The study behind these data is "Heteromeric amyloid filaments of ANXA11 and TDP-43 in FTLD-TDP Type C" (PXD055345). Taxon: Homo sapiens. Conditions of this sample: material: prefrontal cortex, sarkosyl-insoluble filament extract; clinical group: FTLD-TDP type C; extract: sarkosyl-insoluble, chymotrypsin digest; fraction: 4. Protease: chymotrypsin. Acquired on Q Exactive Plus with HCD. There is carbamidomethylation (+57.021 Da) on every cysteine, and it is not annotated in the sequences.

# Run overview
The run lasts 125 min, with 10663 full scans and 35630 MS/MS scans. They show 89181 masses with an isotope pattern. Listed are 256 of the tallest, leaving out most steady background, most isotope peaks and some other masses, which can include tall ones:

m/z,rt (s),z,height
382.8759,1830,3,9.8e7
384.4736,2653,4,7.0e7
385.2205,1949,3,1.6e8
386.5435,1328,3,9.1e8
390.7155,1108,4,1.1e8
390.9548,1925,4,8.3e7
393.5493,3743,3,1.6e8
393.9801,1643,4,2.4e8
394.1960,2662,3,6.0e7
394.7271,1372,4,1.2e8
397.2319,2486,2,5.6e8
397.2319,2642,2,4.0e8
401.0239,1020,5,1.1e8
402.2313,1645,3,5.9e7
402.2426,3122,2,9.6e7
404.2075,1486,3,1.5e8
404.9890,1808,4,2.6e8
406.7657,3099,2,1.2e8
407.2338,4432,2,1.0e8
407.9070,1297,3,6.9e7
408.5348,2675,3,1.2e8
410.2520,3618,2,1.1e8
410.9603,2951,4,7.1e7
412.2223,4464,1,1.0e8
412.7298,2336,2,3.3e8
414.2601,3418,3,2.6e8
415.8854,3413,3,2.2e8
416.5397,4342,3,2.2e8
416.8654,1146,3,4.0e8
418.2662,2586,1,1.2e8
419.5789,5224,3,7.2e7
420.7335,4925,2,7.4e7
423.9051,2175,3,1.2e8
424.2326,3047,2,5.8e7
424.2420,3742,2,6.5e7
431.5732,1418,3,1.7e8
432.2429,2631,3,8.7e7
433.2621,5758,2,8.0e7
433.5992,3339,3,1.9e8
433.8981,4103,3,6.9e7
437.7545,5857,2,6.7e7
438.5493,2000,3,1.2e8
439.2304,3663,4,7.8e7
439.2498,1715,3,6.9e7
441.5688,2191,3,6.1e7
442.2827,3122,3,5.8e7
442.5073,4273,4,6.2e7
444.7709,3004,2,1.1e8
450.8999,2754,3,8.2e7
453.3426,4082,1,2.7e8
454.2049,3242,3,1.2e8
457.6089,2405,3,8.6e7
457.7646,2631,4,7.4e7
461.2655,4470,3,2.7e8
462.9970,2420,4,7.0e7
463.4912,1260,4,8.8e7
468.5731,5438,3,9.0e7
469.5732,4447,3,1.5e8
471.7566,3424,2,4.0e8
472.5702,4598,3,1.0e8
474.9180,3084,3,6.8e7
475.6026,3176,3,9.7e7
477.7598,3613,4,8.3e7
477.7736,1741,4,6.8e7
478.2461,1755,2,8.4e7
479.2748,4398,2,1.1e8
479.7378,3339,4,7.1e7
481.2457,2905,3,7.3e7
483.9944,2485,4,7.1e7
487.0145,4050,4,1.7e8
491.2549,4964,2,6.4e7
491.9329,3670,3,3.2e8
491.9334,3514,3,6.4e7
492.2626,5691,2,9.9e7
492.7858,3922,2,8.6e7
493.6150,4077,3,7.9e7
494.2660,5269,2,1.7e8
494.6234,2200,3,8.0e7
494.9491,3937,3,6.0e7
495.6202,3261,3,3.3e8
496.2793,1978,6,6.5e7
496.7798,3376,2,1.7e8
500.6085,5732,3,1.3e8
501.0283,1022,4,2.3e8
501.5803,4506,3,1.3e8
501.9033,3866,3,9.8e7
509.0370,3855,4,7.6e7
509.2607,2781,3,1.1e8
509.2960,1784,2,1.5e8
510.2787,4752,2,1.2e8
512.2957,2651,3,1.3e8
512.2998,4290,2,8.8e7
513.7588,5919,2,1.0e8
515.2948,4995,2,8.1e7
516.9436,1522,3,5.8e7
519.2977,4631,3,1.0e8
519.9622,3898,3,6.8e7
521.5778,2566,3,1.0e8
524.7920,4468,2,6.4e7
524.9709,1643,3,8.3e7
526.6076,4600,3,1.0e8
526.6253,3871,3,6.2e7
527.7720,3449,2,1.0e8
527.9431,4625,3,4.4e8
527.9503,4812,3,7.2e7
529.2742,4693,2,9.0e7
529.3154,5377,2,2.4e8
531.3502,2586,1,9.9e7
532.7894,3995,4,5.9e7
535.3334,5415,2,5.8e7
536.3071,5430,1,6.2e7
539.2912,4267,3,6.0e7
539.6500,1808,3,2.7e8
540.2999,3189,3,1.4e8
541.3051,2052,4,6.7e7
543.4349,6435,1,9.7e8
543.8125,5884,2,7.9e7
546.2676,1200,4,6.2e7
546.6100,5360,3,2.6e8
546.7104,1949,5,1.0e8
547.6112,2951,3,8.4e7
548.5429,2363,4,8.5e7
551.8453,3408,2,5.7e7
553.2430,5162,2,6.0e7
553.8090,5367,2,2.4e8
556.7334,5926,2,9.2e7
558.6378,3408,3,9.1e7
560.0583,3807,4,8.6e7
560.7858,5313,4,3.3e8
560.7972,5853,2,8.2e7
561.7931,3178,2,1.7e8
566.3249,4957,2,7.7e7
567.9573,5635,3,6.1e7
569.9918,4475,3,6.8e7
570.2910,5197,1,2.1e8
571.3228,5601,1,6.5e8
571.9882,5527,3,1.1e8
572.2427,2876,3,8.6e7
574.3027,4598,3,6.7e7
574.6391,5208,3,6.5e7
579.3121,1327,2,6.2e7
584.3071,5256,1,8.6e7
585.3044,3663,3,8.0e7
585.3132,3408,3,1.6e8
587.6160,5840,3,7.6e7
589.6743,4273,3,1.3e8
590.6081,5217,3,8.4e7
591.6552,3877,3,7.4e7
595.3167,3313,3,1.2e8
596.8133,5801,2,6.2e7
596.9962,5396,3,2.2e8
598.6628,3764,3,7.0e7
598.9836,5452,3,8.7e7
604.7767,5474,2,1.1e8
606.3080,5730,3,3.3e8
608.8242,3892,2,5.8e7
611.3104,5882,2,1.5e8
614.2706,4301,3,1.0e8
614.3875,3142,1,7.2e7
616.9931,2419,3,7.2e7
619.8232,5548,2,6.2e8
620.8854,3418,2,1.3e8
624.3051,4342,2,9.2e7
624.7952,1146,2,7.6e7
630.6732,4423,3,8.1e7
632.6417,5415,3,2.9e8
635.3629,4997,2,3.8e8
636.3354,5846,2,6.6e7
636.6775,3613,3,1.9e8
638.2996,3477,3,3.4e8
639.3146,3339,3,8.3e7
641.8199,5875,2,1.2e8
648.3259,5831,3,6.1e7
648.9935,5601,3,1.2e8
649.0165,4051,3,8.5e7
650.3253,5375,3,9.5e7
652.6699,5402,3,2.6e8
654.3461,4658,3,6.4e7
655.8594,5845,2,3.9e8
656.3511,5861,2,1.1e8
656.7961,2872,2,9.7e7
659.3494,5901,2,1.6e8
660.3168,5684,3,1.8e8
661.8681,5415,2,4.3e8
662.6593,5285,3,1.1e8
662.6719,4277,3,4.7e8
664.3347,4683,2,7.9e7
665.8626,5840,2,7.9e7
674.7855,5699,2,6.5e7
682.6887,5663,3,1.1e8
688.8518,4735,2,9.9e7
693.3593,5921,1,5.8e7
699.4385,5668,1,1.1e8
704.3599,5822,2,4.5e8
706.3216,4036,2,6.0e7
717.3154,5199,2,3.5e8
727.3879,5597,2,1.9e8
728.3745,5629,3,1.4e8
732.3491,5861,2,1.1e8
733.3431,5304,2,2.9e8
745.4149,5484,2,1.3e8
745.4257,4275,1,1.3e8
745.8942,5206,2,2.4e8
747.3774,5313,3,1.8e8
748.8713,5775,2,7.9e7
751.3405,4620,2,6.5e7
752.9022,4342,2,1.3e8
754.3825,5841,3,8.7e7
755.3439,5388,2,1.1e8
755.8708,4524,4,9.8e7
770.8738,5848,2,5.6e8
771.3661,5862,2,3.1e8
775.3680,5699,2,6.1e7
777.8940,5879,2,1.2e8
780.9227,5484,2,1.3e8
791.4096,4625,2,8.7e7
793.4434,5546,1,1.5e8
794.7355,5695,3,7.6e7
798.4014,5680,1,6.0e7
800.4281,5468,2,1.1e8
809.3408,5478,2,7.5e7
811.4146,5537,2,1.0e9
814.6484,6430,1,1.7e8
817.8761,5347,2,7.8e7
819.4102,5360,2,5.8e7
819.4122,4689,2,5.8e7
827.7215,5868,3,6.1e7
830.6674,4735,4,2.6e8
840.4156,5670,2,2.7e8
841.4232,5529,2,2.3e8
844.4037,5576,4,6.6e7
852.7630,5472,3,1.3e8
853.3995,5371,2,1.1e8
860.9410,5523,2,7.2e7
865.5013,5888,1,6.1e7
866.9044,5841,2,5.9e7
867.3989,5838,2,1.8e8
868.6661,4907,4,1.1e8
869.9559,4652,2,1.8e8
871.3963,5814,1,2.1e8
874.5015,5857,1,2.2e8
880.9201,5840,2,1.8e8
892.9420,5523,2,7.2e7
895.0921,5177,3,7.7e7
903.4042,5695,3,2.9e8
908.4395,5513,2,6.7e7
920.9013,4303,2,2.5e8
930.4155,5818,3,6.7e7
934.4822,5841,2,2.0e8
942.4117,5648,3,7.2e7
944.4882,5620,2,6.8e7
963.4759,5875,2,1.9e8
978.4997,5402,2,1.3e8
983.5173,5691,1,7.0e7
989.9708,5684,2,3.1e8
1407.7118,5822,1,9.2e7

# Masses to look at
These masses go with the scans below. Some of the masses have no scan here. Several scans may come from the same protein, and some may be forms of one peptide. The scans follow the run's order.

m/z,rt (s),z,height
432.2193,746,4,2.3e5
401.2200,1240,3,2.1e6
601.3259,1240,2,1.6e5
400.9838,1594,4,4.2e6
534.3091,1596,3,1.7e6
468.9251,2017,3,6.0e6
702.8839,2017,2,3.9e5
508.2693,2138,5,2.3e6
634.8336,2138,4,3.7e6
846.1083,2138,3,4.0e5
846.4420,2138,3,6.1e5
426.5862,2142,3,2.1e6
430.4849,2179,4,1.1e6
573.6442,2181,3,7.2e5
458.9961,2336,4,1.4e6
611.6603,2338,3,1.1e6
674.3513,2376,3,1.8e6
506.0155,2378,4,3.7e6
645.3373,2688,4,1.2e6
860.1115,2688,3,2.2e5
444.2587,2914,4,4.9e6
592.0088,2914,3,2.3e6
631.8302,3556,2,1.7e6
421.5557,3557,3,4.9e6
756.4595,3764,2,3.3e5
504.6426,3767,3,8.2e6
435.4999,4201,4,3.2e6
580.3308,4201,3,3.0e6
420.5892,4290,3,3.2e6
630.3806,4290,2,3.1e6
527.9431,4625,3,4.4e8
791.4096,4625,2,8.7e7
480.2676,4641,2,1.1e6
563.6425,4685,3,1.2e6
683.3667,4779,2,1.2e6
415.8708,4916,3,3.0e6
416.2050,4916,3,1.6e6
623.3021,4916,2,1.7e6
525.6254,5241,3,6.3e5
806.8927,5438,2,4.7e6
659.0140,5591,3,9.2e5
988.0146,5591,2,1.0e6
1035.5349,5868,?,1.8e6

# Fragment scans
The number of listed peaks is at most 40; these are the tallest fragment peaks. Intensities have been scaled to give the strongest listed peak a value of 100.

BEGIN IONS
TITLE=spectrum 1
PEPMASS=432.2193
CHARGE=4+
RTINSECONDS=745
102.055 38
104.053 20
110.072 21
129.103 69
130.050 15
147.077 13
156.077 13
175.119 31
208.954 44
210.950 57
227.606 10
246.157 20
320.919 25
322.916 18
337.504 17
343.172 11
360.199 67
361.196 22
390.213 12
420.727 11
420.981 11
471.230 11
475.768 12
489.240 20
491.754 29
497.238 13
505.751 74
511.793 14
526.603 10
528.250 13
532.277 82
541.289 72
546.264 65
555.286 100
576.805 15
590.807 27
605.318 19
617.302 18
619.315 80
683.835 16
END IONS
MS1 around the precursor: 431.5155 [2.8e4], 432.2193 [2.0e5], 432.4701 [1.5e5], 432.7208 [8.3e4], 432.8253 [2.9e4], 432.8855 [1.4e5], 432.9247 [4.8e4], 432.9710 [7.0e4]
Assignments:
  102.055 imm(E)
  104.053 imm(M)
  110.072 imm(H)
  175.119 y_1
  246.157 y_2
  337.504 b_9³⁺
  343.172 y_3-NH3
  360.199 y_3
  471.230 y_4-H2O
  489.240 y_4
  497.238 b_9-NH3²⁺
  505.751 b_9²⁺
  528.250 y_5-H2O
  532.277 y_15³⁺
  546.264 y_5
  555.286 b_10²⁺
  590.807 b_11²⁺
  617.302 y_6
  619.315 b_12²⁺
  683.835 b_13²⁺
First choice: MSERHARAAVAGENAR
Confidence in the match: 99%
Alternatives: none close

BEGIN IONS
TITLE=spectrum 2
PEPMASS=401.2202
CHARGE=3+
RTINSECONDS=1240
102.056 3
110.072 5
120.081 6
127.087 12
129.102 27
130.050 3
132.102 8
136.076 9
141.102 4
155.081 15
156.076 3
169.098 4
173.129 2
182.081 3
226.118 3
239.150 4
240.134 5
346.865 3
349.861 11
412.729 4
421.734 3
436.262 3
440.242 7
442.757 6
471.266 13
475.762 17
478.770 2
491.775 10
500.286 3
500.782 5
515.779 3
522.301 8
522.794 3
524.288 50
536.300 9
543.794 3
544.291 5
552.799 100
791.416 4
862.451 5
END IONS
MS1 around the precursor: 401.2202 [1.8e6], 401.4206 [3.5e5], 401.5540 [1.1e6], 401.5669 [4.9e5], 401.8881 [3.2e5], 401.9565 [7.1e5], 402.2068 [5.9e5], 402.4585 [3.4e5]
Assignments:
  127.087 a_2
  136.076 imm(Y)
  141.102 int(PA-CO)
  155.081 b_2
  169.098 int(PA)
  182.081 y_1
  226.118 int(GPA)
  240.134 int(PAA)
  349.861 y_10³⁺
  440.242 y_8²⁺
  475.762 y_9²⁺
  515.779 y_10-NH3²⁺
  524.288 y_10²⁺
  543.794 y_11-H2O²⁺
  544.291 y_11-NH3²⁺
  552.799 y_11²⁺
  791.416 y_7-NH3
  862.451 y_8-NH3
First choice: PGPAAGSRARVY
Confidence in the match: 90%
Alternatives: none close

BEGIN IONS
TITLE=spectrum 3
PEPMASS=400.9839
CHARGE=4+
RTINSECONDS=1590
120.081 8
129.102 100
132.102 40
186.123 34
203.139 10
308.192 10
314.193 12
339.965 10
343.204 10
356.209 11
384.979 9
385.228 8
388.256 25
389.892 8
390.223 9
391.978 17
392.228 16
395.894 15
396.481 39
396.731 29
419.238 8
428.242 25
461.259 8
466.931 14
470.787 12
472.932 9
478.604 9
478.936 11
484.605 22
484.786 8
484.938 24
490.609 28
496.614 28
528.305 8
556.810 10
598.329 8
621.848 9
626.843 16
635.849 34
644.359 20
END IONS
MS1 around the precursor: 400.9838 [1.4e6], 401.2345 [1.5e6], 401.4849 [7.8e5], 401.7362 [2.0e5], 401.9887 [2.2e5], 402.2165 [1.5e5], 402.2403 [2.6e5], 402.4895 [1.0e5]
Assignments:
  132.102 y_1
  186.123 int(GK)
  203.139 y_2
  339.965 y_13⁴⁺
  388.256 y_4
  396.481 p-H2O⁴⁺
  396.731 p-NH3⁴⁺
  419.238 b_7-H2O²⁺
  428.242 b_7²⁺
  466.931 b_13³⁺
  484.786 b_8²⁺
  490.609 b_14³⁺
  528.305 b_9²⁺
  556.810 b_10²⁺
  598.329 b_11-H2O²⁺
  626.843 b_12-H2O²⁺
  635.849 b_12²⁺
First choice: EDRGIRKISGTGKAL
Confidence in the match: 99%
Alternatives: none close

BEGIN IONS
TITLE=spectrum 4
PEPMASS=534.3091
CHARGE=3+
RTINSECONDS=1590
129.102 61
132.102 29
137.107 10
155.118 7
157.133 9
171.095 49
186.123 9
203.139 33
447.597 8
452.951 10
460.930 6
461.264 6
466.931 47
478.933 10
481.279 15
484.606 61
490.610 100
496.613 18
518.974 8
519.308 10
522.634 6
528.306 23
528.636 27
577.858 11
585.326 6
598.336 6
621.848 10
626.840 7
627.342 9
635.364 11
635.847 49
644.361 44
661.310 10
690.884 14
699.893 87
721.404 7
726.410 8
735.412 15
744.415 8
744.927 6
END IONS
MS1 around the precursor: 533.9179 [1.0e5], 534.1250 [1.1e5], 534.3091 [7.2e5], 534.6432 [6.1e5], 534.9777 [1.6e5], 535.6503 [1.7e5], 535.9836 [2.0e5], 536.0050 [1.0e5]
Same neutral mass as scan 3, at another charge and at about the same time. Shared peaks include that scan's b_9²⁺, b_12²⁺, y_1 and y_2.
Assignments:
  132.102 y_1
  203.139 y_2
  452.951 y_13³⁺
  528.306 b_9²⁺
  528.636 p-NH3³⁺
  598.336 b_11-H2O²⁺
  626.840 b_12-H2O²⁺
  627.342 b_12-H2O²⁺ iso1
  635.847 b_12²⁺
  690.884 b_13-H2O²⁺
  699.893 b_13²⁺
  726.410 b_14-H2O²⁺
  735.412 b_14²⁺
First choice: EDRGIRKISGTGKAL
Confidence in the match: 90%
Alternatives: none close

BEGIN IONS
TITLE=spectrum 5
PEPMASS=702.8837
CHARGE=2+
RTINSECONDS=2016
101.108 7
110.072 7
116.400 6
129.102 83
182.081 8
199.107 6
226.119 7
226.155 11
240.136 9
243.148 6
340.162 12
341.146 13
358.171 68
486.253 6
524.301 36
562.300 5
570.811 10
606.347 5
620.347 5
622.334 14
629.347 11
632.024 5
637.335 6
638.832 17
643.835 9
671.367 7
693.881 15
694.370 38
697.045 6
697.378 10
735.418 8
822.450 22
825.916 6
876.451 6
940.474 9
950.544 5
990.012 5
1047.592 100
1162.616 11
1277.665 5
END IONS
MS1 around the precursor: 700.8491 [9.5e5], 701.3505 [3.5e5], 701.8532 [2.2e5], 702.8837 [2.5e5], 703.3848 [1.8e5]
Assignments:
  101.108 a_1
  226.119 b_2-NH3
  226.155 int(PK)
  243.148 b_2
  340.162 b_3-H2O
  341.146 b_3-NH3
  358.171 b_3
  524.301 y_9²⁺
  562.300 b_10-NH3²⁺
  570.811 b_10²⁺
  620.347 b_11²⁺
  622.334 y_5
  638.832 y_11²⁺
  693.881 p-H2O²⁺
  694.370 p-NH3²⁺
  735.418 y_6
  822.450 y_7
  950.544 y_8
  1047.592 y_9
  1162.616 y_10
First choice: KNDPKSINSRVF
Confidence in the match: 99%
Alternatives: none close

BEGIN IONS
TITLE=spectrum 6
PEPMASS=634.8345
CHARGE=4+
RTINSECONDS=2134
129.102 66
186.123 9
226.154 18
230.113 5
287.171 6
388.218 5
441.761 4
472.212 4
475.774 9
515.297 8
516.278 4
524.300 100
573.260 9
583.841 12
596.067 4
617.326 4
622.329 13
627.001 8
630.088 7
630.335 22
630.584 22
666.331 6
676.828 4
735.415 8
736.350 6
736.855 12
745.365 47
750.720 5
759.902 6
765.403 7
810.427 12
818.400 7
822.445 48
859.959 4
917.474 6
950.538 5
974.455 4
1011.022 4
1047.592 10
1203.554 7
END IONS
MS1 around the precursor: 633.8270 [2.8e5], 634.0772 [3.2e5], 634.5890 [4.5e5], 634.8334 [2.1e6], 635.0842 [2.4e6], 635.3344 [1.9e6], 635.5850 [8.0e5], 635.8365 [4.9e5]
Compared with scan 5, this peptide measures about 1131.56 Da heavier. Recurring here: that scan's y_5, y_6, y_7, y_8, y_9 and y_9²⁺.
Assignments:
  186.123 int(GK)
  226.154 int(PK)
  230.113 int(TQ)
  287.171 b_3
  388.218 b_4
  472.212 int(NKND)
  475.774 y_8²⁺
  515.297 y_9-H2O²⁺
  516.278 b_5
  524.300 y_9²⁺
  617.326 b_6
  622.329 y_5
  630.335 p-H2O⁴⁺
  630.584 p-H2O⁴⁺ iso1
  735.415 y_6
  736.855 b_14-NH3²⁺
  745.365 b_14²⁺
  750.720 y_20³⁺
  759.902 y_13²⁺
  810.427 y_14²⁺
  818.400 b_8
  822.445 y_7
  859.959 y_15²⁺
  917.474 b_9
  950.538 y_8
  1011.022 y_18²⁺
  1047.592 y_9
First choice: TGKTQTSNVTNKNDPKSINSRVF
Confidence in the match: 99%
Alternatives: none close

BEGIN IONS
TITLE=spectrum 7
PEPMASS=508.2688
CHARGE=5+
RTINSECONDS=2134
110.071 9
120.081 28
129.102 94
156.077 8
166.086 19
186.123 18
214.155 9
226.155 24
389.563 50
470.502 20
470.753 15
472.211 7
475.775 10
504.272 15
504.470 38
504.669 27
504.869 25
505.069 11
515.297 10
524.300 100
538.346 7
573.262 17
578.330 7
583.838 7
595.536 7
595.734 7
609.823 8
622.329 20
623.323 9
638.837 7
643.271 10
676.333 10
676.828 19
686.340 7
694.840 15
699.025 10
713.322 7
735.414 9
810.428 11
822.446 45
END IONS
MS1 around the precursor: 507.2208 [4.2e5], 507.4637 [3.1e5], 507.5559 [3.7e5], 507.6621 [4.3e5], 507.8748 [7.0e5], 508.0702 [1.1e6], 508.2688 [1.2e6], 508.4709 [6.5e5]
Assignments:
  120.081 imm(F)
  166.086 y_1
  186.123 int(GK)
  226.155 int(PK)
  472.211 int(NKND)
  475.775 y_8²⁺
  504.470 p-H2O⁵⁺
  504.669 p-H2O⁵⁺ iso1
  504.869 p-H2O⁵⁺ iso2
  505.069 p-H2O⁵⁺ iso3
  515.297 y_9-H2O²⁺
  524.300 y_9²⁺
  622.329 y_5
  638.837 y_11²⁺
  686.340 b_7-H2O
  735.414 y_6
  810.428 y_14²⁺
  822.446 y_7
First choice: TGKTQTSNVTNKNDPKSINSRVF isolated at M+1
Confidence in the match: 90%
Alternatives: none close

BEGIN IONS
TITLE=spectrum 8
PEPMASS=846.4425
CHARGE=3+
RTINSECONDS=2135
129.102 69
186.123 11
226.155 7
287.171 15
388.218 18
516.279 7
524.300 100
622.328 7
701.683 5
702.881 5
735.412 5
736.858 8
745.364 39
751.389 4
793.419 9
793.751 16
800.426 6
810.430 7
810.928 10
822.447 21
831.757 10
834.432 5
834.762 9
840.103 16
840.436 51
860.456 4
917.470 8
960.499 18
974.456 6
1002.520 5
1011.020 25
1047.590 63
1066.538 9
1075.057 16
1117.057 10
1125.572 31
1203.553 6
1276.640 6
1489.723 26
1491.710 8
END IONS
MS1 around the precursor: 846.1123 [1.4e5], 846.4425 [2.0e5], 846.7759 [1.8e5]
Assignments:
  186.123 int(GK)
  226.155 int(PK)
  287.171 b_3
  388.218 b_4
  516.279 b_5
  524.300 y_9²⁺
  622.328 y_5
  702.881 y_12²⁺
  735.412 y_6
  736.858 b_14-NH3²⁺
  745.364 b_14²⁺
  751.389 y_13-NH3²⁺
  793.419 y_21³⁺
  793.751 y_21³⁺ iso1
  810.430 y_14²⁺
  810.928 y_14²⁺ iso1
  822.447 y_7
  840.103 p-H2O³⁺
  840.436 p-NH3³⁺
  917.470 b_9
  960.499 y_17²⁺
  1002.520 y_18-NH3²⁺
  1011.020 y_18²⁺
  1047.590 y_9
  1066.538 y_19-NH3²⁺
  1075.057 y_19²⁺
  1117.057 y_20-NH3²⁺
  1125.572 y_20²⁺
  1489.723 b_14
First choice: TGKTQTSNVTNKNDPKSINSRVF isolated at M+1
Confidence in the match: 99%
Alternatives: none close

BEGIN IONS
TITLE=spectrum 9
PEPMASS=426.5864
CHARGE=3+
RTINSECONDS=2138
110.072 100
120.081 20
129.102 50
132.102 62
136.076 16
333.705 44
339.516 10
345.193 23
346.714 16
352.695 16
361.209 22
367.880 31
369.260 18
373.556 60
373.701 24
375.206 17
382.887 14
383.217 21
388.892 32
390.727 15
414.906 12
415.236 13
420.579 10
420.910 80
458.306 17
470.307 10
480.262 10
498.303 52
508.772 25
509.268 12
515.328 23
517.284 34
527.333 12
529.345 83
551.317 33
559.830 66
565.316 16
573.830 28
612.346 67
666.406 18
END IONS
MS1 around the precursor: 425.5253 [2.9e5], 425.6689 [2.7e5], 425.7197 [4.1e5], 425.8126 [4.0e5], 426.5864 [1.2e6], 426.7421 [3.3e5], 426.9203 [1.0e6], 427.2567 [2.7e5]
Assignments:
  110.072 imm(H)
  120.081 b_2-NH3²⁺
  132.102 y_1
  333.705 y_6²⁺
  369.260 b_3
  375.206 b_6²⁺
  390.727 y_7²⁺
  420.579 p-H2O³⁺
  420.910 p-NH3³⁺
  458.306 y_4
  470.307 a_4
  480.262 b_8-NH3²⁺
  498.303 b_4
  508.772 b_9-NH3²⁺
  517.284 b_9²⁺
  529.345 y_5
  565.316 b_10-NH3²⁺
  573.830 b_10²⁺
  612.346 b_5
  666.406 y_6
First choice: RVLENHARGIL
Confidence in the match: 99%
Alternatives: none close

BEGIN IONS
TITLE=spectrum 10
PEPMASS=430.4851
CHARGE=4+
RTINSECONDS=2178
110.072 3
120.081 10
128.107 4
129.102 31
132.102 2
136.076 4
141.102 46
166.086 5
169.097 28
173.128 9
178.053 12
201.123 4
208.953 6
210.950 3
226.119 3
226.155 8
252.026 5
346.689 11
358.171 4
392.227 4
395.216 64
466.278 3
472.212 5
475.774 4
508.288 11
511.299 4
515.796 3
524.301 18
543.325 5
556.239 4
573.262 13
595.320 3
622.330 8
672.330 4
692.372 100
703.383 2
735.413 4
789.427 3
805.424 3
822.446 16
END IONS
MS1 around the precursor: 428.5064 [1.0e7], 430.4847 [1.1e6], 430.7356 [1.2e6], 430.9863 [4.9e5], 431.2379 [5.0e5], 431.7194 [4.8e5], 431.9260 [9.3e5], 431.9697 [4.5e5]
Against scan 5, this peptide measures about 314.16 Da heavier. Shared peaks include scan 5's y_5, y_6, y_7 and y_9²⁺. Moved by the same mass: that scan's b_3 to 672.330 (b_6 here).
Assignments:
  120.081 imm(F)
  166.086 y_1
  173.128 a_2
  201.123 b_2
  358.171 int(KND)
  472.212 int(NKND)
  475.774 y_8²⁺
  508.288 y_4
  524.301 y_9²⁺
  622.330 y_5
  672.330 b_6
  735.413 y_6
  805.424 y_7-NH3
  822.446 y_7
First choice: VTNKNDPKSINSRVF
Confidence in the match: 99%
Alternatives: none close

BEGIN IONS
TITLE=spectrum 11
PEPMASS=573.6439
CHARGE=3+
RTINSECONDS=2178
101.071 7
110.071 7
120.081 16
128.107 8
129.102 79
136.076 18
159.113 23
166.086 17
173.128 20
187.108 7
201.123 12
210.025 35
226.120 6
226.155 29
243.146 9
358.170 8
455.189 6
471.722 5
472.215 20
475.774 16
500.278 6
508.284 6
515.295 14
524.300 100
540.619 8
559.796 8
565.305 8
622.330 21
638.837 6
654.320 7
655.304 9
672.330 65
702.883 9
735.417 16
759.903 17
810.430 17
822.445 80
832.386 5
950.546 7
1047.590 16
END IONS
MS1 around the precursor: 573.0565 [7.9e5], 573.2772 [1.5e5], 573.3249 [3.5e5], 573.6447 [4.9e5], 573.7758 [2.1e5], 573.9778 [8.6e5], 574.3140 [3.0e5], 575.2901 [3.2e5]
Same neutral mass as scan 10, in a different charge state and at about the same time. Shared peaks include scan 10's b_6, y_1, y_4, y_5, y_6, y_7, y_8²⁺ and y_9²⁺.
Assignments:
  120.081 imm(F)
  166.086 y_1
  173.128 a_2
  201.123 b_2
  226.155 int(PK)
  243.146 int(NK)
  358.170 int(KND)
  472.215 int(NKND)
  475.774 y_8²⁺
  508.284 y_4
  515.295 y_9-H2O²⁺
  524.300 y_9²⁺
  540.619 y_14³⁺
  622.330 y_5
  638.837 y_11²⁺
  654.320 b_6-H2O
  655.304 b_6-NH3
  672.330 b_6
  702.883 y_12²⁺
  735.417 y_6
  759.903 y_13²⁺
  810.430 y_14²⁺
  822.445 y_7
  950.546 y_8
  1047.590 y_9
First choice: VTNKNDPKSINSRVF
Confidence in the match: 99%
Alternatives: none close

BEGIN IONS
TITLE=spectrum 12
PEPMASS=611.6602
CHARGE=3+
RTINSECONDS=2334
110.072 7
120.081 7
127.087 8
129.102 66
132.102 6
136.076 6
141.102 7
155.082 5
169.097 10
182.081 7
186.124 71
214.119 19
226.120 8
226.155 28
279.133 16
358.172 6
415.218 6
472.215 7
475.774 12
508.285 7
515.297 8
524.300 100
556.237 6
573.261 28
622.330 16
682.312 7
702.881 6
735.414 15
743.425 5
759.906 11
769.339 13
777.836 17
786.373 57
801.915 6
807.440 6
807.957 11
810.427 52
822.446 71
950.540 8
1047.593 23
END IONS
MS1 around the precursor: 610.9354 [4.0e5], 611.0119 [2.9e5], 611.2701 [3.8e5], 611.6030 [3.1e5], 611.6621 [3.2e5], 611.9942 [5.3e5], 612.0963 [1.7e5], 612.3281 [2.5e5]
Relative to scan 10, the neutral mass is about 114.05 Da heavier. The peaks in common include that scan's y_4, y_5, y_6, y_7, y_8²⁺ and y_9²⁺. Shifted by that mass: that scan's b_6 to 786.373 (b_7 here).
Assignments:
  120.081 imm(F)
  186.124 a_2
  214.119 b_2
  226.155 int(PK)
  358.172 int(KND)
  472.215 int(NKND)
  475.774 y_8²⁺
  508.285 y_4
  515.297 y_9-H2O²⁺
  524.300 y_9²⁺
  622.330 y_5
  702.881 y_12²⁺
  735.414 y_6
  759.906 y_13²⁺
  786.373 b_7
  801.915 y_14-NH3²⁺
  810.427 y_14²⁺
  822.446 y_7
  950.540 y_8
  1047.593 y_9
First choice: NVTNKNDPKSINSRVF
Confidence in the match: 99%
Alternatives: none close

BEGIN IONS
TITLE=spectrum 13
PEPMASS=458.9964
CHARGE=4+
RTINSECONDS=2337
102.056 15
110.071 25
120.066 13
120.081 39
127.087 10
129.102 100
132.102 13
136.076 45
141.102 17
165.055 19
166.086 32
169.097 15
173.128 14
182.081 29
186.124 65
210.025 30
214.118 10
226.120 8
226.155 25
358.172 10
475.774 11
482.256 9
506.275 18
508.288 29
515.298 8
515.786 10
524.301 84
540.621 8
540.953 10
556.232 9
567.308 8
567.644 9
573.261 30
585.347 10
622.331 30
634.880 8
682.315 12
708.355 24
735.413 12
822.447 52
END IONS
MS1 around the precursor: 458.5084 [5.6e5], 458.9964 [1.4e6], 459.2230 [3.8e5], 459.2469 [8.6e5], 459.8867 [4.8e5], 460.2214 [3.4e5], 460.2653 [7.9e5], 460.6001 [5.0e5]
Same neutral mass as scan 12, in a different charge state and at about the same time. The peaks in common include scan 12's b_2, y_4, y_5, y_6, y_7, y_8²⁺ and y_9²⁺.
Assignments:
  120.081 imm(F)
  166.086 y_1
  186.124 a_2
  214.118 b_2
  226.155 int(PK)
  358.172 int(KND)
  475.774 y_8²⁺
  508.288 y_4
  515.298 y_9-H2O²⁺
  515.786 y_9-NH3²⁺
  524.301 y_9²⁺
  540.621 y_14³⁺
  540.953 y_14³⁺ iso1
  622.331 y_5
  735.413 y_6
  822.447 y_7
First choice: NVTNKNDPKSINSRVF
Confidence in the match: 99%
Alternatives: none close

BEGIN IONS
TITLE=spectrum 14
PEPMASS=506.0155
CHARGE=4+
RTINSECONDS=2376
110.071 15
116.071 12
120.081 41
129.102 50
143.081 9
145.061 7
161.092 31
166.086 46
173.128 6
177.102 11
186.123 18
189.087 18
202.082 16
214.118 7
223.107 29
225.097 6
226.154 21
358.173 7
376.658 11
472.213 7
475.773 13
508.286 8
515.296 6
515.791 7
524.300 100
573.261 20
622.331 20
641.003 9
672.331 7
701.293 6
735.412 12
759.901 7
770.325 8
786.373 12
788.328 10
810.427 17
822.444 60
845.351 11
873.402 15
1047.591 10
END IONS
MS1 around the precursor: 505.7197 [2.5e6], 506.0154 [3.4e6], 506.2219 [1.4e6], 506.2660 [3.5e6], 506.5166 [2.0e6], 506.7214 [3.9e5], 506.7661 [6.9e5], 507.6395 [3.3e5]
Against scan 12, this peptide measures about 188.07 Da heavier. Recurring here: scan 12's y_5, y_6, y_7, y_8²⁺, y_9, y_9²⁺, y_13²⁺ and y_14²⁺.
Assignments:
  120.081 imm(F)
  161.092 a_2
  166.086 y_1
  186.123 int(NV-CO)
  189.087 b_2
  202.082 int(SN)
  214.118 int(NV)
  226.154 int(PK)
  358.173 int(KND)
  472.213 int(NKND)
  475.773 y_8²⁺
  508.286 y_4
  515.296 y_9-H2O²⁺
  515.791 y_9-NH3²⁺
  524.300 y_9²⁺
  622.331 y_5
  735.412 y_6
  759.901 y_13²⁺
  810.427 y_14²⁺
  822.444 y_7
  1047.591 y_9
First choice: TSNVTNKNDPKSINSRVF
Confidence in the match: 99%
Alternatives: none close

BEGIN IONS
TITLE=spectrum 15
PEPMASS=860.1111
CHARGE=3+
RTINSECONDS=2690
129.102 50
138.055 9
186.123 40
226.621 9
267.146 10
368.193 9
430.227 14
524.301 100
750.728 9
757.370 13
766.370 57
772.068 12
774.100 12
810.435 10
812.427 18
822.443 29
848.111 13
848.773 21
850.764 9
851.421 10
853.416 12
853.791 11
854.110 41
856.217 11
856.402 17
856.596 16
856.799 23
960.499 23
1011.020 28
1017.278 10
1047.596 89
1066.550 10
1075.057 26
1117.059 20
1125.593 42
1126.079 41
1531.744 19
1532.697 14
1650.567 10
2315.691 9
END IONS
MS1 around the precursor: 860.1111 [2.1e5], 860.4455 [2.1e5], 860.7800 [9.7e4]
Against scan 6, this peptide measures about 42.00 Da heavier. Shared peaks include that scan's y_7, y_9, y_9²⁺, y_14²⁺ and y_18²⁺. Shifted by that mass, divided by the ion's charge: scan 6's b_4 to 430.227, b_14²⁺ to 766.370.
Assignments:
  186.123 int(GK)
  430.227 b_4
  524.301 y_9²⁺
  757.370 b_14-H2O²⁺
  766.370 b_14²⁺
  810.435 y_14²⁺
  812.427 y_22³⁺
  822.443 y_7
  854.110 p-H2O³⁺
  960.499 y_17²⁺
  1011.020 y_18²⁺
  1047.596 y_9
  1066.550 y_19-NH3²⁺
  1075.057 y_19²⁺
  1117.059 y_20-NH3²⁺
  1125.593 y_20²⁺
  1531.744 b_14
First choice: [+42.0106]-TGKTQTSNVTNKNDPKSINSRVF
Confidence in the match: 90%
Alternatives: none close

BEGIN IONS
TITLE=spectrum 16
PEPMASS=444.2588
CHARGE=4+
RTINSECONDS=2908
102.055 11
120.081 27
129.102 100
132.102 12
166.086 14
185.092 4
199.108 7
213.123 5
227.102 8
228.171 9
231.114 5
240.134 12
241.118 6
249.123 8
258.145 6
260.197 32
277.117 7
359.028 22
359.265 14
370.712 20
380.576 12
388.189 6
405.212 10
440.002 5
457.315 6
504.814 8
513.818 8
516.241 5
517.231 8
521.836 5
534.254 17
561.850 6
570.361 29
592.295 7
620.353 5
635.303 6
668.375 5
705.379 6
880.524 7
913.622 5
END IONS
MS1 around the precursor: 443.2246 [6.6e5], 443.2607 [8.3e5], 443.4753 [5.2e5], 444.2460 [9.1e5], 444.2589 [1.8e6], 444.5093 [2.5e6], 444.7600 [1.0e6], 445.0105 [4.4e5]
Assignments:
  102.055 imm(E)
  120.081 imm(F)
  132.102 y_1
  199.108 int(TP)
  227.102 int(PE)
  228.171 int(VK)
  240.134 b_2-H2O
  241.118 b_2-NH3
  249.123 int(EF-CO)
  258.145 b_2
  260.197 y_2
  277.117 int(EF)
  359.265 y_3
  380.576 y_10³⁺
  388.189 b_3-NH3
  405.212 b_3
  440.002 p-NH3⁴⁺
  457.315 y_8²⁺
  516.241 b_4-H2O
  517.231 b_4-NH3
  521.836 y_9²⁺
  534.254 b_4
  561.850 y_10-NH3²⁺
  570.361 y_10²⁺
  635.303 b_5
  668.375 int(PEKANK)
  913.622 y_8
First choice: KEFETPEKANKIVKL
Confidence in the match: 99%
Alternatives: none close

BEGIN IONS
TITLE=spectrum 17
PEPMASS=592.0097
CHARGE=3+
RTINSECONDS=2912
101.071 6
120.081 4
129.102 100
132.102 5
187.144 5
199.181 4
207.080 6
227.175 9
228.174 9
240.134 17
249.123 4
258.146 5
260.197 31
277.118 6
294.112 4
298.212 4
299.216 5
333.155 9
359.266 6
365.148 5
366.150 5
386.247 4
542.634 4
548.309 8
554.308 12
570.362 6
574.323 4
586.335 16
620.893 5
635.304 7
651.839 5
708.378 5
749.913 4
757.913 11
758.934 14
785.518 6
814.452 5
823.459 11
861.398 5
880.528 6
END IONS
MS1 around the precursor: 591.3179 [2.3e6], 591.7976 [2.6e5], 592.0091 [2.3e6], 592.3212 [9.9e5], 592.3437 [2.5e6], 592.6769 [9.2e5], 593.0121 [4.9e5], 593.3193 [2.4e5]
Same neutral mass as scan 16, in a different charge state and at about the same time. Recurring here: that scan's b_2, b_5, y_1, y_2, y_3 and y_10²⁺.
Assignments:
  120.081 imm(F)
  132.102 y_1
  240.134 b_2-H2O
  249.123 int(EF-CO)
  258.146 b_2
  260.197 y_2
  277.118 int(EF)
  359.266 y_3
  570.362 y_10²⁺
  586.335 p-NH3³⁺
  620.893 y_11²⁺
  635.304 b_5
  651.839 b_11²⁺
  708.378 b_12²⁺
  757.913 b_13²⁺
  758.934 y_13²⁺
  785.518 y_7
  814.452 y_14-H2O²⁺
  823.459 y_14²⁺
  861.398 b_7
First choice: KEFETPEKANKIVKL
Confidence in the match: 99%
Alternatives: none close

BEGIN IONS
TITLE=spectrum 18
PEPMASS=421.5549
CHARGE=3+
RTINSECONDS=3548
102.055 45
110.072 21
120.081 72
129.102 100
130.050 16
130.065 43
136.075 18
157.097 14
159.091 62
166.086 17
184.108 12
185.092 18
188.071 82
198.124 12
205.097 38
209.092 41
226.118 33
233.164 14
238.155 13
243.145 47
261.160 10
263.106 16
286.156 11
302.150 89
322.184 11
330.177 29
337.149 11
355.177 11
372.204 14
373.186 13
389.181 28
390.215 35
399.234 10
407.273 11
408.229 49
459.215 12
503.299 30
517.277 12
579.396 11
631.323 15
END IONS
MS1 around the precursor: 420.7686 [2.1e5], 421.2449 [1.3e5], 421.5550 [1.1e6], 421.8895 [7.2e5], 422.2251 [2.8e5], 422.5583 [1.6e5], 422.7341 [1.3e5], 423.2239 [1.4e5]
Assignments:
  102.055 imm(E)
  120.081 imm(F)
  157.097 int(SP-CO)
  159.091 imm(W)
  185.092 int(SP)
  205.097 y_1
  226.118 b_2-NH3
  233.164 int(FL-CO)
  243.145 b_2
  261.160 int(FL)
  302.150 y_2
  330.177 int(NKS)
  372.204 b_3-H2O
  373.186 b_3-NH3
  389.181 y_3
  390.215 b_3
  503.299 b_4
  517.277 y_4
  631.323 y_5
First choice: NKFLENKSPW
Confidence in the match: 99%
Alternatives: none close

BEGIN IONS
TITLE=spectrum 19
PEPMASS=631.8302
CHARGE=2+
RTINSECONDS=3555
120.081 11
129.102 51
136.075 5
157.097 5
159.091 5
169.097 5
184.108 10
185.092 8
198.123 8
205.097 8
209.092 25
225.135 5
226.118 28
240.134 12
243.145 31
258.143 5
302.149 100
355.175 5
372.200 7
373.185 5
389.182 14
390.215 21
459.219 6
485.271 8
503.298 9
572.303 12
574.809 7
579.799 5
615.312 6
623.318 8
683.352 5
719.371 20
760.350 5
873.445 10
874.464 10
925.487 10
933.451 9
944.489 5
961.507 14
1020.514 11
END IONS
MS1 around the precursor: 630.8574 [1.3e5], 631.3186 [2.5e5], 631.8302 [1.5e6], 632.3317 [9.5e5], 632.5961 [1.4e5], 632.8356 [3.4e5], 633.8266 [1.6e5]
Same neutral mass as scan 18, at another charge and at about the same time. Shared peaks include that scan's b_2, b_3, b_4, y_1, y_2 and y_3.
Assignments:
  120.081 imm(F)
  157.097 int(SP-CO)
  159.091 imm(W)
  185.092 int(SP)
  205.097 y_1
  225.135 b_2-H2O
  226.118 b_2-NH3
  243.145 b_2
  302.149 y_2
  372.200 b_3-H2O
  373.185 b_3-NH3
  389.182 y_3
  390.215 b_3
  459.219 int(ENKS)
  485.271 int(LENK)
  503.298 b_4
  574.809 y_9²⁺
  615.312 b_5-NH3
  623.318 p-NH3²⁺
  873.445 y_7
  944.489 b_8-NH3
  961.507 b_8
  1020.514 y_8
First choice: NKFLENKSPW
Confidence in the match: 99%
Alternatives: none close

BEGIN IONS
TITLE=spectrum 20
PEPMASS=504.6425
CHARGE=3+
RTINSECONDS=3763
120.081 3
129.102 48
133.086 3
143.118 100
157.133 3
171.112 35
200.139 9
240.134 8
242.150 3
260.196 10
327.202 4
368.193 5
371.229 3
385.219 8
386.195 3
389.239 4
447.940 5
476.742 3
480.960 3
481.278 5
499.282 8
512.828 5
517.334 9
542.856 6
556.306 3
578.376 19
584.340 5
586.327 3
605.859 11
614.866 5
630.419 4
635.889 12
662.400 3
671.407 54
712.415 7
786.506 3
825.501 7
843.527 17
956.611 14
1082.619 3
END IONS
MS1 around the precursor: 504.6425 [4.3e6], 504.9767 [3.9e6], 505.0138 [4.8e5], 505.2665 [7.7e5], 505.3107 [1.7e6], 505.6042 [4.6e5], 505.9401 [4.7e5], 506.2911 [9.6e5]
Assignments:
  143.118 a_2
  171.112 b_2
  200.139 int(AK)
  242.150 b_3
  260.196 y_2
  327.202 int(LGGV)
  371.229 y_3-H2O
  389.239 y_3
  447.940 y_13³⁺
  480.960 y_14³⁺
  517.334 y_4
  542.856 y_10²⁺
  556.306 b_6
  578.376 y_11²⁺
  630.419 y_5
  635.889 y_12²⁺
  662.400 y_13-H2O²⁺
  671.407 y_13²⁺
  786.506 y_7
  843.527 y_8
  956.611 y_9
First choice: AVADAKLGGVIKEKL
Confidence in the match: 99%
Alternatives: none close

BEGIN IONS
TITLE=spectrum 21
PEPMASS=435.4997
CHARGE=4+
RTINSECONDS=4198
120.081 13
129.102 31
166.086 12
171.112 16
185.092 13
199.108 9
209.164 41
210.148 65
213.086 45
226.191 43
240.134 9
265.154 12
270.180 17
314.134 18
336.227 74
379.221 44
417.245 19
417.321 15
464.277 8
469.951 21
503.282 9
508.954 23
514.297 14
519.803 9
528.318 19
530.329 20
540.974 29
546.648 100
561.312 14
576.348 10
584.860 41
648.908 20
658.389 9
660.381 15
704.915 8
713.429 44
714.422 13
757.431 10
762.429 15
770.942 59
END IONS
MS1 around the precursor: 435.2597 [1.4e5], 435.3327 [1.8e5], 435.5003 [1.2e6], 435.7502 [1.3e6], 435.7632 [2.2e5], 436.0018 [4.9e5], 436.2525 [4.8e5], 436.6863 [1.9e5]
Assignments:
  171.112 a_2
  185.092 int(PD-CO)
  199.108 b_2
  213.086 int(PD)
  314.134 b_3
  417.245 y_3
  514.297 y_12³⁺
  519.803 y_8-NH3²⁺
  528.318 y_8²⁺
  530.329 y_4
  546.648 y_13³⁺
  576.348 y_9-NH3²⁺
  584.860 y_9²⁺
  648.908 y_10²⁺
  658.389 y_5
  704.915 y_11-NH3²⁺
  713.429 y_11²⁺
  762.429 y_12-NH3²⁺
  770.942 y_12²⁺
First choice: TPDEKLRLQQLREL
Confidence in the match: 99%
Alternatives: none close

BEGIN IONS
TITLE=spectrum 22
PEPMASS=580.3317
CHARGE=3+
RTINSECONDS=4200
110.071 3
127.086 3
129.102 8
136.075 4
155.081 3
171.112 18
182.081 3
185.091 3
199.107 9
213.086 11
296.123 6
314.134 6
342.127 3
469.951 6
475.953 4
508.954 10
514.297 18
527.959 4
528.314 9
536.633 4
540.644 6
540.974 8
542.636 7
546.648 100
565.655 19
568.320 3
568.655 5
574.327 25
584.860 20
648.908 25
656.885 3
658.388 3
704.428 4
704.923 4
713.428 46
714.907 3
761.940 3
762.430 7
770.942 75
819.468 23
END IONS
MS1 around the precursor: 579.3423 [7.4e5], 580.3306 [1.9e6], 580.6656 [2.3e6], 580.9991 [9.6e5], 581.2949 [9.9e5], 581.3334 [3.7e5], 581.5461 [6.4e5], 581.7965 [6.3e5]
The same neutral mass as scan 21, at another charge and at about the same time. The peaks in common include scan 21's y_5, y_8²⁺, y_9²⁺, y_10²⁺, y_11²⁺, y_12²⁺, y_12³⁺ and y_13³⁺.
Assignments:
  171.112 a_2
  185.091 int(PD-CO)
  199.107 b_2
  213.086 int(PD)
  296.123 b_3-H2O
  314.134 b_3
  342.127 int(PDE)
  475.953 y_11³⁺
  514.297 y_12³⁺
  528.314 y_8²⁺
  546.648 y_13³⁺
  574.327 p-H2O³⁺
  584.860 y_9²⁺
  648.908 y_10²⁺
  658.388 y_5
  704.428 y_11-H2O²⁺
  713.428 y_11²⁺
  761.940 y_12-H2O²⁺
  762.430 y_12-NH3²⁺
  770.942 y_12²⁺
  819.468 y_13²⁺
First choice: TPDEKLRLQQLREL
Confidence in the match: 99%
Alternatives: none close

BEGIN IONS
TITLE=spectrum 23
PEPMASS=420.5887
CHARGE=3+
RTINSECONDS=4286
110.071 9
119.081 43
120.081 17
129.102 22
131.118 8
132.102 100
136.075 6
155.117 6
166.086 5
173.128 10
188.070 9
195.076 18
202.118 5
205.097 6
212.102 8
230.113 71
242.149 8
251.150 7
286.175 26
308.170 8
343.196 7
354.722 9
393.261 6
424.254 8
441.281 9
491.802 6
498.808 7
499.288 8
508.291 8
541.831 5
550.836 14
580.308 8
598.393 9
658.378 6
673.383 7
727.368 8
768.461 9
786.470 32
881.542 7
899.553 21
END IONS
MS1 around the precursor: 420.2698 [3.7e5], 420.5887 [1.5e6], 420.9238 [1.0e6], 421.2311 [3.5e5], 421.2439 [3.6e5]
Assignments:
  132.102 y_1
  202.118 a_2
  212.102 b_2-H2O
  230.113 b_2
  343.196 b_3
  499.288 b_9-H2O²⁺
  508.291 b_9²⁺
  899.553 y_8-H2O
First choice: TQIKTKIDSLL
Confidence in the match: 90%
Alternatives: none close

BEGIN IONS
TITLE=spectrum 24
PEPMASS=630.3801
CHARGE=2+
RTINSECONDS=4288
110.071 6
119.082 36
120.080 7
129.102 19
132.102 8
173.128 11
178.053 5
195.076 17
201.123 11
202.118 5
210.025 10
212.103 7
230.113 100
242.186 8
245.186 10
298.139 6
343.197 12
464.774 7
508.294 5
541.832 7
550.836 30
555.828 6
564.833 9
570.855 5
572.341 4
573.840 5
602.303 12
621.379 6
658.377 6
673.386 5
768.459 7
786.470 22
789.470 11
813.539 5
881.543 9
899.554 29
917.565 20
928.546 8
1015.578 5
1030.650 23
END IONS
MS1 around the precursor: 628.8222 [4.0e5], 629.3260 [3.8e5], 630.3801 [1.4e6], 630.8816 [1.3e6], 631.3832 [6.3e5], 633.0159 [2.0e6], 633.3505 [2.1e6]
The same neutral mass as scan 23, in a different charge state and at about the same time. The peaks in common include scan 23's b_2, b_3, b_9²⁺ and y_1.
Assignments:
  132.102 y_1
  173.128 int(SL-CO)
  201.123 int(SL)
  202.118 a_2
  212.103 b_2-H2O
  230.113 b_2
  242.186 int(IK)
  245.186 y_2
  343.197 b_3
  464.774 b_8²⁺
  508.294 b_9²⁺
  555.828 b_10-H2O²⁺
  564.833 b_10²⁺
  570.855 y_10-H2O²⁺
  572.341 b_5
  621.379 p-H2O²⁺
  789.470 y_7
  899.554 y_8-H2O
  917.565 y_8
  928.546 b_8
  1015.578 b_9
  1030.650 y_9
First choice: TQIKTKIDSLL
Confidence in the match: 99%
Alternatives: none close

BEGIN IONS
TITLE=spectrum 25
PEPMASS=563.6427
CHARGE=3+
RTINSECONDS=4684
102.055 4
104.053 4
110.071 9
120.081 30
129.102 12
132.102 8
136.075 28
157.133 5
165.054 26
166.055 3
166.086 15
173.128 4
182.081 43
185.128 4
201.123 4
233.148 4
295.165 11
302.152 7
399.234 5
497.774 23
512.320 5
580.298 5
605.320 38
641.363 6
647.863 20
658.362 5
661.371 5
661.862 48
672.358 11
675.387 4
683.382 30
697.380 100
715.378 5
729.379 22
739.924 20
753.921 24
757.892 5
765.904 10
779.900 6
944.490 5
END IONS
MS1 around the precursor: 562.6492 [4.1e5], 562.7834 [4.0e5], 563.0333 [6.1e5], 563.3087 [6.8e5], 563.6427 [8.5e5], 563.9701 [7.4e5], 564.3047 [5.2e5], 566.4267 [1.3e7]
Assignments:
  102.055 imm(E)
  136.075 imm(Y)
  157.133 int(IA-CO)
  182.081 y_1
  185.128 int(IA)
  295.165 y_2
  399.234 b_3
  497.774 b_9²⁺
  605.320 b_12²⁺
  661.862 b_13²⁺
  697.380 b_14²⁺
  753.921 b_15²⁺
  757.892 y_15-NH3²⁺
First choice: RLEVRAGPDSAGIALY isolated at M+1
Confidence in the match: 90%
Alternatives: none close

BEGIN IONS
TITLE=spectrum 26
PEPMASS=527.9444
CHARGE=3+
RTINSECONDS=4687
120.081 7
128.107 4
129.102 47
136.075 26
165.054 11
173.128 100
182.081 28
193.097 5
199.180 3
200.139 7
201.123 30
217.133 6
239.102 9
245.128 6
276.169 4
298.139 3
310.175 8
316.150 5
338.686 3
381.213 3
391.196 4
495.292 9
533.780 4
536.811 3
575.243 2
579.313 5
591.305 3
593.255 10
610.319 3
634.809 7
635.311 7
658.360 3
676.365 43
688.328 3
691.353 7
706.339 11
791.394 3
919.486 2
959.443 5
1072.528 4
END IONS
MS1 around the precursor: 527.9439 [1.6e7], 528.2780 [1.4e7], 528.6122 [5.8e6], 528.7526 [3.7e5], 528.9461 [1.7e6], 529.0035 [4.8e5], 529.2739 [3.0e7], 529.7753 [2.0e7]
Assignments:
  120.081 imm(F)
  136.075 imm(Y)
  173.128 a_2
  182.081 y_1
  200.139 int(AK)
  201.123 b_2
  276.169 int(FK)
  298.139 int(ISD-H2O)
  310.175 y_2
  316.150 int(ISD)
  338.686 y_6²⁺
  381.213 y_3
  391.196 int(DFK)
  495.292 int(PPTAK)
  533.780 y_9²⁺
  579.313 y_5
  634.809 y_11²⁺
  635.311 y_11²⁺ iso1
  658.360 y_6-H2O
  676.365 y_6
  691.353 y_12²⁺
  791.394 y_7
  919.486 y_8
First choice: SLISDFKDPPTAKY
Confidence in the match: 90%
Alternatives: none close

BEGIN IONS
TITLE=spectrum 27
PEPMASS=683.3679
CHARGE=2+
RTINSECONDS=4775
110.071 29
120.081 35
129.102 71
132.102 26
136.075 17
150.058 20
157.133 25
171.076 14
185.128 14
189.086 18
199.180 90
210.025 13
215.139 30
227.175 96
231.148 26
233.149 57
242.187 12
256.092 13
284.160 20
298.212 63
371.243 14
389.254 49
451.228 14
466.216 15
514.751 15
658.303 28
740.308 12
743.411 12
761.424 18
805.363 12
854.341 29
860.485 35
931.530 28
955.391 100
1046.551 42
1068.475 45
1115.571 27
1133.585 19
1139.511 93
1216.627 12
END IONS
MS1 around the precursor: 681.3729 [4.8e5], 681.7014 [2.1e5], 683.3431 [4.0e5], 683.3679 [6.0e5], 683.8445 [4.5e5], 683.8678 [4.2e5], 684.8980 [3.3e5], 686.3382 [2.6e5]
Assignments:
  120.081 imm(F)
  132.102 y_1
  215.139 y_2-H2O
  233.149 y_2
  242.187 b_2
  371.243 b_3-H2O
  389.254 b_3
  743.411 b_7-H2O
  761.424 b_7
  860.485 b_8
  931.530 b_9
  1046.551 b_10
  1115.571 b_11-H2O
  1133.585 b_11
  1216.627 b_12-H2O
First choice: KLFPTSSVADSTL
Confidence in the match: 99%
Alternatives: none close

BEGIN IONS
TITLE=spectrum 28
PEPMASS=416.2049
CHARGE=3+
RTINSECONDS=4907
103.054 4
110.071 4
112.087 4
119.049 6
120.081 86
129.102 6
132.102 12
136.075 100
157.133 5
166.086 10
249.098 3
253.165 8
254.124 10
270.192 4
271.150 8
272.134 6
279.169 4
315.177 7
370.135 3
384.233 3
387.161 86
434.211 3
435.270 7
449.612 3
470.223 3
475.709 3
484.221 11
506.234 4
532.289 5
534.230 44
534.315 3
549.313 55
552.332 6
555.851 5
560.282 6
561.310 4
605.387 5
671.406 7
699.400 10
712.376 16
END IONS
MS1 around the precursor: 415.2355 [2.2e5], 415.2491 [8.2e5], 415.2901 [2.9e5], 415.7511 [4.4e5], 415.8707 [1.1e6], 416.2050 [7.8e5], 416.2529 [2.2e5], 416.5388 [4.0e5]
Assignments:
  112.087 imm(R-NH3)
  120.081 imm(F)
  136.075 imm(Y)
  166.086 y_1
  254.124 b_2-H2O
  270.192 int(RL)
  271.150 int(NR)
  272.134 b_2
  279.169 y_2
  370.135 b_3-NH3
  384.233 int(NRL)
  387.161 b_3
  434.211 int(YNR)
  435.270 y_3
  475.709 b_7-NH3²⁺
  484.221 b_7²⁺
  506.234 a_4
  532.289 y_4-NH3
  534.230 b_4
  549.313 y_4
  712.376 y_5
First choice: RDDFYNRLF isolated at M+1
Confidence in the match: 99%
Alternatives: none close

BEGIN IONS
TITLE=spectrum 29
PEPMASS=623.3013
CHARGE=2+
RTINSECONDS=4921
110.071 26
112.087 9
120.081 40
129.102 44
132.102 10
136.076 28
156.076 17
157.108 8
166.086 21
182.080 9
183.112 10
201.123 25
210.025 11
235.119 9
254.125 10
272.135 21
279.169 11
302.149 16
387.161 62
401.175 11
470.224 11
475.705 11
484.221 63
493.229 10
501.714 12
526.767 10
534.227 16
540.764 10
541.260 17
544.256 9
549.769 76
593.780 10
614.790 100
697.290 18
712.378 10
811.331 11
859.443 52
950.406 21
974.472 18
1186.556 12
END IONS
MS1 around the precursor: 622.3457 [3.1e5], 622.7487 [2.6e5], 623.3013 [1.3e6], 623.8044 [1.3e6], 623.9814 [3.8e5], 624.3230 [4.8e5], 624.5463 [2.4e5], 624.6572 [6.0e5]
Assignments:
  112.087 imm(R-NH3)
  120.081 imm(F)
  136.076 imm(Y)
  166.086 y_1
  254.125 b_2-H2O
  272.135 b_2
  279.169 y_2
  387.161 b_3
  475.705 b_7-NH3²⁺
  484.221 b_7²⁺
  534.227 b_4
  540.764 b_8²⁺
  614.790 p-NH3²⁺
  697.290 b_5
  712.378 y_5
  811.331 b_6
  859.443 y_6
  950.406 b_7-NH3
  974.472 y_7
First choice: RDDFYNRLF
Confidence in the match: 99%
Alternatives: none close

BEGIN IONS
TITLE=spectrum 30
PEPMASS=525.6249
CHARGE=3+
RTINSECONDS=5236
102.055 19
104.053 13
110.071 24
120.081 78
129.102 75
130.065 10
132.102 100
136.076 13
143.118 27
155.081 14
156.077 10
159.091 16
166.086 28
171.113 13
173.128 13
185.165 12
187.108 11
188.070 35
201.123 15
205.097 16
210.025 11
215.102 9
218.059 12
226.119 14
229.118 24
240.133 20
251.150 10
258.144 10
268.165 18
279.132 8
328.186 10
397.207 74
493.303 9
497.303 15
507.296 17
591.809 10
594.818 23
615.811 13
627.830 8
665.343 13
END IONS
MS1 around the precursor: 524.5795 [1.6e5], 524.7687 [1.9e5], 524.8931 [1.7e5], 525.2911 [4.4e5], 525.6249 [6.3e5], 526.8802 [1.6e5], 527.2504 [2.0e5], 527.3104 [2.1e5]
Assignments:
  132.102 y_1
  226.119 b_2-H2O
  627.830 b_12-H2O²⁺
  665.343 b_13²⁺
First choice: KDKIVLDVGCGSGIL isolated at M+1
Confidence in the match: 60%
Alternatives: none close

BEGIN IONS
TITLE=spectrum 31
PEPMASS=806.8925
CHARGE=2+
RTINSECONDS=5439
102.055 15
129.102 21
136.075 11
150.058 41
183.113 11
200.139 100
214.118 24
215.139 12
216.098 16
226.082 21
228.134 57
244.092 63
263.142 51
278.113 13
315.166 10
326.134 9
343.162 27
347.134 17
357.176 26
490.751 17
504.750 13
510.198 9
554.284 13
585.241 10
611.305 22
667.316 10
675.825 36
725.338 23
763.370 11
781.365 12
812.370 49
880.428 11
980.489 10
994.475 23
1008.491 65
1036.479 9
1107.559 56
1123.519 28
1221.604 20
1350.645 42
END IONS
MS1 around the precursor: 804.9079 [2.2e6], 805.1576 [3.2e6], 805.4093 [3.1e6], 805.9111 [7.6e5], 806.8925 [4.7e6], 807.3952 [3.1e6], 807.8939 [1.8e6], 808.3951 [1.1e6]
Assignments:
  102.055 imm(E)
  150.058 y_1
  200.139 a_2
  214.118 int(VN)
  216.098 int(NE-CO)
  226.082 int(NE-H2O)
  228.134 b_2
  244.092 int(NE)
  263.142 y_2
  315.166 b_3
  343.162 int(VNE)
  357.176 int(NEL)
  504.750 b_9²⁺
  554.284 b_10²⁺
  611.305 b_11²⁺
  667.316 b_12-NH3²⁺
  675.825 b_12²⁺
  725.338 b_6
  812.370 b_7
  1008.491 b_9
  1107.559 b_10
  1221.604 b_11
  1350.645 b_12
First choice: NLSCIHSPVVNELM
Confidence in the match: 99%
Alternatives: none close

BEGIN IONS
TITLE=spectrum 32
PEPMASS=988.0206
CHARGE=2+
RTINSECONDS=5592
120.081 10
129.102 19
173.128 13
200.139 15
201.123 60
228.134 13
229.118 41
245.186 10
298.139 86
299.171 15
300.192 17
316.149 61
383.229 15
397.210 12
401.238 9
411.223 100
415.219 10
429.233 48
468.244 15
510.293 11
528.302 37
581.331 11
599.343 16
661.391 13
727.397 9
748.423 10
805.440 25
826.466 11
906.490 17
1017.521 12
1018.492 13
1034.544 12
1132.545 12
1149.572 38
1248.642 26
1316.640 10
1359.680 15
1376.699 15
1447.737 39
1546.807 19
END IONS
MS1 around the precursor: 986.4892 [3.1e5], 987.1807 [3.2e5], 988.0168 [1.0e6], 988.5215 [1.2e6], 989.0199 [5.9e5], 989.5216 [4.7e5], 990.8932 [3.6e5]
Assignments:
  200.139 int(QV-CO)
  201.123 a_2
  228.134 int(QV)
  229.118 b_2
  245.186 y_2
  298.139 b_3-H2O
  299.171 int(VAQ)
  300.192 int(SIV)
  316.149 b_3
  401.238 a_4
  411.223 b_4-H2O
  429.233 b_4
  510.293 b_5-H2O
  528.302 b_5
  581.331 b_6-H2O
  599.343 b_6
  661.391 y_6
  727.397 b_7
  748.423 y_7
  805.440 y_8
  826.466 b_8
  906.490 y_9
  1017.521 y_10-NH3
  1034.544 y_10
  1132.545 y_11-NH3
  1149.572 y_11
  1248.642 y_12
  1359.680 y_13-NH3
  1376.699 y_13
  1447.737 y_14
  1546.807 y_15
First choice: DISIVAQVDQTGSKSSNLL
Confidence in the match: 99%
Alternatives: none close

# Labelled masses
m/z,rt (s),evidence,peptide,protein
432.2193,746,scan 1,MSERHARAAVAGENAR,RALYL
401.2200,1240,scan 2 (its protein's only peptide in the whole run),PGPAAGSRARVY,CSNK2A2 (rests on one peptide)
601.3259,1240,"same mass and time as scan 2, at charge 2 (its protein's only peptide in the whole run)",PGPAAGSRARVY,CSNK2A2 (rests on one peptide)
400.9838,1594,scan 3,EDRGIRKISGTGKAL,NOP58
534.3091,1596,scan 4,EDRGIRKISGTGKAL,NOP58
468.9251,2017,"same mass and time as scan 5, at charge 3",KNDPKSINSRVF,RALYL (or a close relative)
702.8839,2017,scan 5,KNDPKSINSRVF,RALYL (or a close relative)
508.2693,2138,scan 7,TGKTQTSNVTNKNDPKSINSRVF isolated at M+1,RALYL
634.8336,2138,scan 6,TGKTQTSNVTNKNDPKSINSRVF,RALYL
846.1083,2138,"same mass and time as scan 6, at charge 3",TGKTQTSNVTNKNDPKSINSRVF,RALYL
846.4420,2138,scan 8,TGKTQTSNVTNKNDPKSINSRVF isolated at M+1,RALYL
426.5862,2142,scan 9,RVLENHARGIL,SEC31A
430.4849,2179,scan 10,VTNKNDPKSINSRVF,RALYL (or a close relative)
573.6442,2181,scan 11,VTNKNDPKSINSRVF,RALYL (or a close relative)
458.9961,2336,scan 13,NVTNKNDPKSINSRVF,RALYL (or a close relative)
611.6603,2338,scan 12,NVTNKNDPKSINSRVF,RALYL (or a close relative)
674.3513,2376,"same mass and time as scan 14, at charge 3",TSNVTNKNDPKSINSRVF,RALYL
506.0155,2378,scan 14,TSNVTNKNDPKSINSRVF,RALYL
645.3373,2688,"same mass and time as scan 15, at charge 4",[+42.0106]-TGKTQTSNVTNKNDPKSINSRVF,RALYL
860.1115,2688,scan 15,[+42.0106]-TGKTQTSNVTNKNDPKSINSRVF,RALYL
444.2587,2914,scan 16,KEFETPEKANKIVKL,NOP58
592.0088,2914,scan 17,KEFETPEKANKIVKL,NOP58
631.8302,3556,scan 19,NKFLENKSPW,NDUFB6
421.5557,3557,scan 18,NKFLENKSPW,NDUFB6
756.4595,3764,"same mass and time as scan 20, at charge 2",AVADAKLGGVIKEKL,NOP58
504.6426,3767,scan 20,AVADAKLGGVIKEKL,NOP58
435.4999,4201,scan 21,TPDEKLRLQQLREL,NDUFB6
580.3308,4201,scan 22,TPDEKLRLQQLREL,NDUFB6
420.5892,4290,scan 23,TQIKTKIDSLL,RALYL
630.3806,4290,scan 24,TQIKTKIDSLL,RALYL
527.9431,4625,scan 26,SLISDFKDPPTAKY,STXBP1
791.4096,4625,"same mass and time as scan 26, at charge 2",SLISDFKDPPTAKY,STXBP1
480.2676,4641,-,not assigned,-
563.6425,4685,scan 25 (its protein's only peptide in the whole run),RLEVRAGPDSAGIALY isolated at M+1,CARM1 (rests on one peptide)
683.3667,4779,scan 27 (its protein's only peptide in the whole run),KLFPTSSVADSTL,RIMS3 (rests on one peptide)
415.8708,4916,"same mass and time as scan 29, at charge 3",RDDFYNRLF,RALYL
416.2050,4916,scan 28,RDDFYNRLF isolated at M+1,RALYL
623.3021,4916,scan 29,RDDFYNRLF,RALYL
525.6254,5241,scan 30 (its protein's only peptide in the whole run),KDKIVLDVGCGSGIL isolated at M+1 (uncertain),"CARM1, if the peptide is right (rests on one peptide)"
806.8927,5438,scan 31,NLSCIHSPVVNELM,NOP58
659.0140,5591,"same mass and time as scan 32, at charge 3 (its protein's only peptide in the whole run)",DISIVAQVDQTGSKSSNLL,CARM1 (rests on one peptide)
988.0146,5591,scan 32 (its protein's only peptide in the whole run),DISIVAQVDQTGSKSSNLL,CARM1 (rests on one peptide)
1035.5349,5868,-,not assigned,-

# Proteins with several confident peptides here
- Scans 1, 5, 6, 7, 8, 10, 11, 12, 13, 14, 15, 23, 24, 28 and 29: 8 peptides of RNA-binding Raly-like protein (RALYL, Q86SE5). These scans cover residues 2-24, 63-78, 132-140 and 204-214 of its 291 residues. 3 of the peptides could also come from a close relative.
- Scans 3, 4, 16, 17, 20 and 31: 4 peptides of Nucleolar protein 58 (NOP58, Q9Y2X3). These scans cover residues 30-44, 88-116 and 399-413 of its 529 residues.
- Scans 18, 19, 21 and 22: 2 peptides of NADH dehydrogenase [ubiquinone] 1 beta subcomplex subunit 6 (NDUFB6, O95139). These scans cover residues 5-18 and 48-57 of its 128 residues.
- Scans 25 and 32: 2 peptides of Histone-arginine methyltransferase CARM1 (CARM1, Q86X55). These scans cover residues 57-72 and 449-467 of its 608 residues. Scan 30 may belong here too.